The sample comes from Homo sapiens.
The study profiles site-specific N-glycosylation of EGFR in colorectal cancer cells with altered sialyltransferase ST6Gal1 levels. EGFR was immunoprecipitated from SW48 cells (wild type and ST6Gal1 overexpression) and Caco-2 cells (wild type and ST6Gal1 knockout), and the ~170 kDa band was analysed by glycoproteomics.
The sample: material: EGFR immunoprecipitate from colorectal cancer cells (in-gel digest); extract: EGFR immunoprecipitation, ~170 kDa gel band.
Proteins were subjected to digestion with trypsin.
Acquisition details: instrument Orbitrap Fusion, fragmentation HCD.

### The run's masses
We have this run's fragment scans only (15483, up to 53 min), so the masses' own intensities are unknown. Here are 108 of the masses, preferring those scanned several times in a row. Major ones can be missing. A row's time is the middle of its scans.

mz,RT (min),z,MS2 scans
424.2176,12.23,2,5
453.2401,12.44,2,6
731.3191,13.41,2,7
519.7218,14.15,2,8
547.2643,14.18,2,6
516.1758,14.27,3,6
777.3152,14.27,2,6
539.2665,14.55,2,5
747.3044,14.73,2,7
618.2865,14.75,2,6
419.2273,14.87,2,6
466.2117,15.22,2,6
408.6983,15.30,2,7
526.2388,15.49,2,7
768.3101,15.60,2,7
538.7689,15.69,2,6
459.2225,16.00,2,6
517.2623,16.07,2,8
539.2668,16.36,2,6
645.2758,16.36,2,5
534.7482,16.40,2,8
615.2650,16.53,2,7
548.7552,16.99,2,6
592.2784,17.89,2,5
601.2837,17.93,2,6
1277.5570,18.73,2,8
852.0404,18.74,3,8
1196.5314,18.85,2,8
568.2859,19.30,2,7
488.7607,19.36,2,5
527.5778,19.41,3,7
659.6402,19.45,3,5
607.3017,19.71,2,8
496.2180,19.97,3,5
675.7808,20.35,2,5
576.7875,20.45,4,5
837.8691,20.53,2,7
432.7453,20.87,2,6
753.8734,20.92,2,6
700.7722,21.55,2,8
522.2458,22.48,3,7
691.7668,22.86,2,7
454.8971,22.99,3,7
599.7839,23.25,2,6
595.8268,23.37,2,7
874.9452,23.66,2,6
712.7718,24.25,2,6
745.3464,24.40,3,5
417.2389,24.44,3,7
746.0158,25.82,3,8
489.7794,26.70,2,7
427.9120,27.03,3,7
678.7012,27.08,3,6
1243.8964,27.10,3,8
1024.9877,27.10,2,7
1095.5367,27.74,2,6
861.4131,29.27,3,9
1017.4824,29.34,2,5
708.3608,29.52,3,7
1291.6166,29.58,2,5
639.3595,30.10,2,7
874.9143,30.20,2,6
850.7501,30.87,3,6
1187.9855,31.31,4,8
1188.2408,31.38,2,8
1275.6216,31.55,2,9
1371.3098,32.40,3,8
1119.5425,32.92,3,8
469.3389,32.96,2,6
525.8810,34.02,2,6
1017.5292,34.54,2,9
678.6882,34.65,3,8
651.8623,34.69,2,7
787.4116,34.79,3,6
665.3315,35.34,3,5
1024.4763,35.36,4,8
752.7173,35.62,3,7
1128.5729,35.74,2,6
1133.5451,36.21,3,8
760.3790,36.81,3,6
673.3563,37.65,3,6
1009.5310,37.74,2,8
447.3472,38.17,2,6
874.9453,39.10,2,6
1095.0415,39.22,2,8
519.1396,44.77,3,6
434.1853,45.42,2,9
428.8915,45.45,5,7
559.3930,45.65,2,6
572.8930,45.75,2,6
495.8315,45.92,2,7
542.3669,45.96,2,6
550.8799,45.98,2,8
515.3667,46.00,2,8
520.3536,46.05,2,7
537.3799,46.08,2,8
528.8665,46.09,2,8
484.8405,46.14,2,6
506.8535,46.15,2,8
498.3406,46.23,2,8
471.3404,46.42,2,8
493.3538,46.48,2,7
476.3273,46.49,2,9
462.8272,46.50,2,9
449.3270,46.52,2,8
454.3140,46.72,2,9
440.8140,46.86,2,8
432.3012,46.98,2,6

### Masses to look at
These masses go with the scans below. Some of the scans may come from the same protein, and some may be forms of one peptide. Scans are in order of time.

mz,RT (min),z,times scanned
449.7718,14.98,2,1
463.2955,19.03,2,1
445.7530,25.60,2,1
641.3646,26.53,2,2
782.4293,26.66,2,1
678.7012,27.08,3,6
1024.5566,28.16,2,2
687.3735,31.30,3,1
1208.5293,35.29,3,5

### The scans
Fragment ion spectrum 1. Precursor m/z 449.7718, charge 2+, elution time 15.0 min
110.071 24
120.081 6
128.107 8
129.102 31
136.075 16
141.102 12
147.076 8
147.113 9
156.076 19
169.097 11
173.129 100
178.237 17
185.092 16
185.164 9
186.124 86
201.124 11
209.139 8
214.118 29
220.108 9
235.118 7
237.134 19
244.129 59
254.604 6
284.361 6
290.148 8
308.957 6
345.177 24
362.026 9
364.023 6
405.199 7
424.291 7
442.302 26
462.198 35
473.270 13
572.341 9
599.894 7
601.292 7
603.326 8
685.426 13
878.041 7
Peptide candidates:
#1 NVLVKTPQ: 0.99
From: Epidermal growth factor receptor (EGFR, P00533)
Assignments:
y1+ 147.076
a2+ 186.124
b2+ 214.118
y2+ 244.129
y3+ 345.177
int(LVKT) 442.302
y4+ 473.270
y5+ 572.341
y6+ 685.426

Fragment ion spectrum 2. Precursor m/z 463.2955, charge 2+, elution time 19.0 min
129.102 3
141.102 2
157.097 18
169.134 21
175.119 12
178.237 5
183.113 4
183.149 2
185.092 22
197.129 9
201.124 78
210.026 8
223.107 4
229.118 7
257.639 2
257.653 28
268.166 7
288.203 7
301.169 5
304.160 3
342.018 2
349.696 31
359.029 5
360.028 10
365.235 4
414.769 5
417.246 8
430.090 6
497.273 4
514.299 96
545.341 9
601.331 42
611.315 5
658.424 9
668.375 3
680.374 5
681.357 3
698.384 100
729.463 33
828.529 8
Peptide candidates:
#1 PVAIKELR: 0.99
From: Epidermal growth factor receptor (EGFR, P00533)
Assignments:
a2+ 169.134
y1+ 175.119
b2+ 197.129
b3+ 268.166
y2+ 288.203
y6++ 365.235
y7++ 414.769
y3+ 417.246
y4+ 545.341
y5+ 658.424
y6+ 729.463
y7+ 828.529

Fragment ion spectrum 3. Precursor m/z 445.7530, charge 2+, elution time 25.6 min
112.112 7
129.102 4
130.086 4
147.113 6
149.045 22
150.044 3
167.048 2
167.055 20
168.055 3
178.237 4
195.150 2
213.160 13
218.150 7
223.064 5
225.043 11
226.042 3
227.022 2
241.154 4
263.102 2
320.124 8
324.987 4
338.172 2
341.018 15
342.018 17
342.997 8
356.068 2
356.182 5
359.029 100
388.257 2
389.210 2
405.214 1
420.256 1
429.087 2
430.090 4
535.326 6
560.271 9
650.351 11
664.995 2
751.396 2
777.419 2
Peptide candidates:
#1 (+26)-ITDFGLAK: 0.90
From: Epidermal growth factor receptor (EGFR, P00533)
Assignments:
a1+ 112.112
y1-H2O+ 129.102
y1-NH3+ 130.086
y1+ 147.113
a2+ 213.160
y2+ 218.150
b2+ 241.154
int(DFG) 320.124
b3-H2O+ 338.172
b3+ 356.182
y4+ 388.257
y5+ 535.326
b5+ 560.271
y6+ 650.351
y7+ 751.396

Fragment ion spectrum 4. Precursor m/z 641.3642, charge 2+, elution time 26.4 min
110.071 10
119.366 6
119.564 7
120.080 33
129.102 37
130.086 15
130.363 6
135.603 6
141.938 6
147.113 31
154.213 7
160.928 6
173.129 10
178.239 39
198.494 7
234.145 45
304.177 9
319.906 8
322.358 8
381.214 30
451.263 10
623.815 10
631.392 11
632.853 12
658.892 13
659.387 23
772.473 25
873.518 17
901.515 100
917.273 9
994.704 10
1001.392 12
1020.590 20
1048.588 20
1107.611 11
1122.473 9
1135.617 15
Peptide candidates:
#1 FRELIIEFSK: 0.99
From: Epidermal growth factor receptor (EGFR, P00533)
Assignments:
immonium F 120.080
y1-H2O+ 129.102
y1-NH3+ 130.086
y1+ 147.113
y2+ 234.145
b2+ 304.177
y3+ 381.214
b7++ 451.263
a5+ 631.392
prec-NH3++ 632.853
b5+ 659.387
b6+ 772.473
a7+ 873.518
b7+ 901.515
a8+ 1020.590
b8+ 1048.588
b9+ 1135.617

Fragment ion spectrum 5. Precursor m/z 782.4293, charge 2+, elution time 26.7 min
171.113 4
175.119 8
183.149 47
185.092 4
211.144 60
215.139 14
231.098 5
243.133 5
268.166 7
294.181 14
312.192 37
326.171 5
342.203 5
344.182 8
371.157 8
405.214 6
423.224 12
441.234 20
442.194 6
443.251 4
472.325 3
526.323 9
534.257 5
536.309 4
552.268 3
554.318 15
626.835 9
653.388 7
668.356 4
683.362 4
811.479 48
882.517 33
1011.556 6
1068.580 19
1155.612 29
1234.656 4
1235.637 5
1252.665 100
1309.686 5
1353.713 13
Peptide candidates:
#1 PLTPSGEAPNQALLR: 0.99
From: Epidermal growth factor receptor (EGFR, P00533)
Assignments:
y1+ 175.119
a2+ 183.149
int(PS) 185.092
b2+ 211.144
int(LT) 215.139
b3-H2O+ 294.181
b3+ 312.192
int(PSGE) 371.157
int(PSGEA) 442.194
y4+ 472.325
y12++ 626.835
y13-H2O++ 668.356
y7+ 811.479
y8+ 882.517
y9+ 1011.556
y10+ 1068.580
y11+ 1155.612
y12-H2O+ 1234.656
y12-NH3+ 1235.637
y12+ 1252.665
y13+ 1353.713

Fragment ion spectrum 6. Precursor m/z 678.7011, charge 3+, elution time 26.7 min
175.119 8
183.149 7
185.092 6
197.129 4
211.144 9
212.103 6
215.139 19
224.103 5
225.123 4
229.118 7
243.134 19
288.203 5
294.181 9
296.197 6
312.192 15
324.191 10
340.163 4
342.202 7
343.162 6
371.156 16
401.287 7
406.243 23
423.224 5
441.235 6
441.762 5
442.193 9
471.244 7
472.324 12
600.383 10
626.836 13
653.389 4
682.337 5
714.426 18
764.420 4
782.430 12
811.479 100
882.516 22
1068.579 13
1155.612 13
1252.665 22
Against scan 5, this peptide measures about 470.24 Da heavier. The peaks in common include scan 5's y1+, y4+, y7+, y8+, y10+, y11+, y12+ and y12++. Moved by the same mass: that scan's b3+ to 782.430 (b7+ here).
Peptide candidates:
#1 ELVEPLTPSGEAPNQALLR: 0.99
From: Epidermal growth factor receptor (EGFR, P00533)
Assignments:
y1+ 175.119
int(PL-CO) 183.149
int(PS) 185.092
int(PL) 211.144
int(PN) 212.103
a2+ 215.139
b2-H2O+ 225.123
int(VE) 229.118
b2+ 243.134
y2+ 288.203
int(PLT-H2O) 294.181
int(PLT) 312.192
b3-H2O+ 324.191
int(PNQ) 340.163
b3+ 342.202
int(TPSG) 343.162
int(PSGE) 371.156
y3+ 401.287
y7++ 406.243
int(EPLT) 441.235
y8++ 441.762
int(PSGEA) 442.193
b4+ 471.244
y4+ 472.324
y5+ 600.383
y12++ 626.836
y6+ 714.426
b7-H2O+ 764.420
b7+ 782.430
y7+ 811.479
y8+ 882.516
y10+ 1068.579
y11+ 1155.612
y12+ 1252.665

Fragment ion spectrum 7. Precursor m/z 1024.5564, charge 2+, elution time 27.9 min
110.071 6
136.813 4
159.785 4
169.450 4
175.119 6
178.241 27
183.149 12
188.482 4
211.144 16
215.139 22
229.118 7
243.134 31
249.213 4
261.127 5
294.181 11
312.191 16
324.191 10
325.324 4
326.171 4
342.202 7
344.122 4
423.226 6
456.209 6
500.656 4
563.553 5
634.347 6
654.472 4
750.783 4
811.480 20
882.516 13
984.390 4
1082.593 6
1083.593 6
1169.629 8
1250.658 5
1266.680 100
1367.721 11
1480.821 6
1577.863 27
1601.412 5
Compared with scan 6, the neutral mass is about 14.02 Da heavier. Recurring here: scan 6's b2+, b3+, y1+, y7+ and y8+. Shifted by that mass: scan 6's y10+ to 1082.593, y11+ to 1169.629, y12+ to 1266.680.
Peptide candidates:
#1 ELVEPLTPSGE(me)APNQALLR: 0.90
From: Epidermal growth factor receptor (EGFR, P00533)
Assignments:
y1+ 175.119
int(PL-CO) 183.149
int(PL) 211.144
a2+ 215.139
int(VE) 229.118
b2+ 243.134
int(PLT-H2O) 294.181
int(PLT) 312.191
b3-H2O+ 324.191
int(VEP) 326.171
b3+ 342.202
int(PSGE(me)A) 456.209
y7+ 811.480
y8+ 882.516
y10+ 1082.593
y10+ isotope 1083.593
y11+ 1169.629
y12+ 1266.680
y13+ 1367.721
y14+ 1480.821
y15+ 1577.863

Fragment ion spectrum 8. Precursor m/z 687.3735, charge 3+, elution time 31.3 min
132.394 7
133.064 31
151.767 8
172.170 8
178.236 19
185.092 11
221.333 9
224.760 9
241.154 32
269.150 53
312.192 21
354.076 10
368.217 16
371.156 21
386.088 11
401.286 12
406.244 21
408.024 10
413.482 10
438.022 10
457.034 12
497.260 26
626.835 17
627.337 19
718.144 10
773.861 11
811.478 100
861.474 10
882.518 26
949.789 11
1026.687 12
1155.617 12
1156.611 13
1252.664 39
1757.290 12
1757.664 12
Peptide candidates:
#1 (+26)-ELVEPLTPSGEAPNQALLR: 0.40
From: Epidermal growth factor receptor (EGFR, P00533), if the peptide is right
Assignments:
int(PS) 185.092
a2+ 241.154
b2+ 269.150
int(PLT) 312.192
b3+ 368.217
int(PSGE) 371.156
y3+ 401.286
y7++ 406.244
b4+ 497.260
y12++ 626.835
y12++ isotope 627.337
y7+ 811.478
y8+ 882.518
y11+ 1155.617
y11+ isotope 1156.611
y12+ 1252.664

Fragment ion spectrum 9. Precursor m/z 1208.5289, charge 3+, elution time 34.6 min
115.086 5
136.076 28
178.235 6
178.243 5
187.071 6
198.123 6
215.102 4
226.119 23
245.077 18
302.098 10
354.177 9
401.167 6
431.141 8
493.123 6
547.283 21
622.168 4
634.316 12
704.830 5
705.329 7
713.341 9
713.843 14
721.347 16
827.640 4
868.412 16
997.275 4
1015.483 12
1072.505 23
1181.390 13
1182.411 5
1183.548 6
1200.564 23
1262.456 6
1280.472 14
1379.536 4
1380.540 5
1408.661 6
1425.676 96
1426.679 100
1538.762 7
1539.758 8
Peptide candidates:
#1 ALMDEEDM(ox)DDVVDADEYLIPQQGFFSSPSTSR: 0.45
#2 ALM(ox)DEEDMDDVVDADEYLIPQQGFFSSPSTSR: 0.45
From: Epidermal growth factor receptor (EGFR, P00533)
Assignments for the first candidate:
immonium Y 136.076
int(DA) 187.071
int(PQ-CO) 198.123
int(DV) 215.102
int(PQ) 226.119
int(DE) 245.077
int(DAD) 302.098
int(PQQ) 354.177
int(VDAD) 401.167
int(DADE) 431.141
int(DM(ox)DD) 493.123
y5+ 547.283
y6+ 634.316
y13-NH3++ 704.830
y13-NH3++ isotope 705.329
y13++ 713.341
y13++ isotope 713.843
y7+ 721.347
y8+ 868.412
y9+ 1015.483
y10+ 1072.505
b10+ 1181.390
y11-NH3+ 1183.548
y11+ 1200.564
b11-H2O+ 1262.456
b11+ 1280.472
b12+ 1379.536
b12+ isotope 1380.540
y13-NH3+ 1408.661
y13+ 1425.676
y13+ isotope 1426.679
y14+ 1538.762
y14+ isotope 1539.758

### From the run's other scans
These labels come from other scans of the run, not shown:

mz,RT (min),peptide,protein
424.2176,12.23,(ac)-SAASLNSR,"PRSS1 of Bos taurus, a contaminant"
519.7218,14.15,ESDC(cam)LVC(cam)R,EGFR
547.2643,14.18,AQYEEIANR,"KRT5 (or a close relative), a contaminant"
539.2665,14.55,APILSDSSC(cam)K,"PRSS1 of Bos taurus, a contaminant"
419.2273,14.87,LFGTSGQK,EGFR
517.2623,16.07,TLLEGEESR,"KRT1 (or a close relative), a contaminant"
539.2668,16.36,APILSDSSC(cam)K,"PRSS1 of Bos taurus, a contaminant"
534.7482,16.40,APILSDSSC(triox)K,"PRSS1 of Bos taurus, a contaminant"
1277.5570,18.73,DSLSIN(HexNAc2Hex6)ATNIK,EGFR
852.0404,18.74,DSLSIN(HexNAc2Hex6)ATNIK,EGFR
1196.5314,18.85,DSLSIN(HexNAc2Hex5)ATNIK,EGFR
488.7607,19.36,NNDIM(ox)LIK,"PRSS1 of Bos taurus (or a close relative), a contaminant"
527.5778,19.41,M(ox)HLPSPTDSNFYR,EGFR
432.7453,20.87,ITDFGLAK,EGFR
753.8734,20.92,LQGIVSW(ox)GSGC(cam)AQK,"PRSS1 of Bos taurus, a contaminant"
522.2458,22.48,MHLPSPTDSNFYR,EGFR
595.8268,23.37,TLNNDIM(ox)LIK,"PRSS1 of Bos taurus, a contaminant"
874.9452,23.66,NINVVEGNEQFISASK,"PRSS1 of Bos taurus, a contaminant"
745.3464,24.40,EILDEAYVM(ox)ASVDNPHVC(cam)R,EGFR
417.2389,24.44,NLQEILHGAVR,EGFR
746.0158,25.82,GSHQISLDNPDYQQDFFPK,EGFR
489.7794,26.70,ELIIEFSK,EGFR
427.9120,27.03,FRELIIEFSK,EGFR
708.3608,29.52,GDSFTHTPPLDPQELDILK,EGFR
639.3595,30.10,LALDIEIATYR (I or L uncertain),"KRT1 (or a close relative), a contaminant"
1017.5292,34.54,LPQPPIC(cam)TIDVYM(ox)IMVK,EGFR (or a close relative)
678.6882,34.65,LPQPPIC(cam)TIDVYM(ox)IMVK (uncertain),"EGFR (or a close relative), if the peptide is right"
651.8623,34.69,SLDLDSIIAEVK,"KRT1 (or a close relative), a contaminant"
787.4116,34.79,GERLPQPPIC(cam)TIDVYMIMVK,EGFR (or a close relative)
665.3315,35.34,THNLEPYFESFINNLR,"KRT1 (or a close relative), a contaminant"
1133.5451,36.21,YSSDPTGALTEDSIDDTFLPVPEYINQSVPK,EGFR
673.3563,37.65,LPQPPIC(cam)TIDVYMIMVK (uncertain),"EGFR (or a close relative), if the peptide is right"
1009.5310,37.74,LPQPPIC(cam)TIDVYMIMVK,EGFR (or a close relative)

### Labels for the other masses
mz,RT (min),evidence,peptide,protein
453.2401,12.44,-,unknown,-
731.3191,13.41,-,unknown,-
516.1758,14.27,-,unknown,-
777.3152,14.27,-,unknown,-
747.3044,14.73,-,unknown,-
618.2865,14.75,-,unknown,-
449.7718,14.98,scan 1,NVLVKTPQ,EGFR
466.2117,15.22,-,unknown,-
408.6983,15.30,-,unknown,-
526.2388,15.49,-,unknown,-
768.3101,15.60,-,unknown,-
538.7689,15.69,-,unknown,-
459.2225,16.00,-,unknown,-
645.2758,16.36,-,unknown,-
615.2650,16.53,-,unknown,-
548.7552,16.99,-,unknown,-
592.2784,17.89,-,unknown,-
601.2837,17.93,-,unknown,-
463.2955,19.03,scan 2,PVAIKELR,EGFR
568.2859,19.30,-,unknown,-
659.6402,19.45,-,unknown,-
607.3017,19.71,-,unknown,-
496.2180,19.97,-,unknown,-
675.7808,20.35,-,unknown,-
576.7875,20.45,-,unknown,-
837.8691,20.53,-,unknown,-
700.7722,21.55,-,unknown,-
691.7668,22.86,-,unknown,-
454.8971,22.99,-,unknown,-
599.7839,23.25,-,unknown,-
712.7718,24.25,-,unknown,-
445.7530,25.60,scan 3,(+26)-ITDFGLAK,EGFR
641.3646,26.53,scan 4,FRELIIEFSK,EGFR
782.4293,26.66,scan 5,PLTPSGEAPNQALLR,EGFR
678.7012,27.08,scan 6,ELVEPLTPSGEAPNQALLR,EGFR
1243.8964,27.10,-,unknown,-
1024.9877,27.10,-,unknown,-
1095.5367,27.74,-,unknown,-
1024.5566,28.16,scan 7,ELVEPLTPSGE(me)APNQALLR,EGFR
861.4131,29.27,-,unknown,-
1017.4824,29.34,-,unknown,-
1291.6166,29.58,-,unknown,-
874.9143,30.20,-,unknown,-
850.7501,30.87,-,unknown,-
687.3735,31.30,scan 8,(+26)-ELVEPLTPSGEAPNQALLR (only a guess),"EGFR, if the peptide is right"
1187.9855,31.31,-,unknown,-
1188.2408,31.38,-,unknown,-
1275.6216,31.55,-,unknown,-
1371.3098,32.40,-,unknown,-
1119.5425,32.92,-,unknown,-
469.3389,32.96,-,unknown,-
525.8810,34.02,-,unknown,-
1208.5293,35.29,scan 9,ALMDEEDM(ox)DDVVDADEYLIPQQGFFSSPSTSR (site uncertain),EGFR
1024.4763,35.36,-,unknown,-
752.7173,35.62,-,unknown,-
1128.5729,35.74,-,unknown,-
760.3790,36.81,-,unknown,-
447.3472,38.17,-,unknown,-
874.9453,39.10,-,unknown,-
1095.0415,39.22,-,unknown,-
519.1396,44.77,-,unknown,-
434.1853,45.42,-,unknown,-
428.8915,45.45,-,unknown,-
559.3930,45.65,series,"probably an ethoxylated polymer, one of a series with steps of C2H4O",-
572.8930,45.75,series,"probably an ethoxylated polymer, one of a series with steps of C2H4O",-
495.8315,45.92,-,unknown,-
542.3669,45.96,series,"probably an ethoxylated polymer, one of a series with steps of C2H4O",-
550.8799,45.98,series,"probably an ethoxylated polymer, one of a series with steps of C2H4O",-
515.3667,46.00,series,"probably an ethoxylated polymer, one of a series with steps of C2H4O",-
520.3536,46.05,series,"probably an ethoxylated polymer, one of a series with steps of C2H4O",-
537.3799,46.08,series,"probably an ethoxylated polymer, one of a series with steps of C2H4O",-
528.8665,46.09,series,"probably an ethoxylated polymer, one of a series with steps of C2H4O",-
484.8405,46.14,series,"probably an ethoxylated polymer, one of a series with steps of C2H4O",-
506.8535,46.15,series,"probably an ethoxylated polymer, one of a series with steps of C2H4O",-
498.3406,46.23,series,"probably an ethoxylated polymer, one of a series with steps of C2H4O",-
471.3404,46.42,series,"probably an ethoxylated polymer, one of a series with steps of C2H4O",-
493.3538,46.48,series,"probably an ethoxylated polymer, one of a series with steps of C2H4O",-
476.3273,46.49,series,"probably an ethoxylated polymer, one of a series with steps of C2H4O",-
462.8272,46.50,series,"probably an ethoxylated polymer, one of a series with steps of C2H4O",-
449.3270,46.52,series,"probably an ethoxylated polymer, one of a series with steps of C2H4O",-
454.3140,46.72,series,"probably an ethoxylated polymer, one of a series with steps of C2H4O",-
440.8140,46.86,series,"probably an ethoxylated polymer, one of a series with steps of C2H4O",-
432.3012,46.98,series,"probably an ethoxylated polymer, one of a series with steps of C2H4O",-

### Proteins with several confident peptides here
- Scans 1, 2, 3, 4, 5, 6, 7 and 9: 7 peptides of Epidermal growth factor receptor (EGFR, P00533). These scans cover residues 687-705, 741-748, 842-849, 853-860, 961-970 and 1000-1031 of its 1210 residues. Scan 8 may belong here too.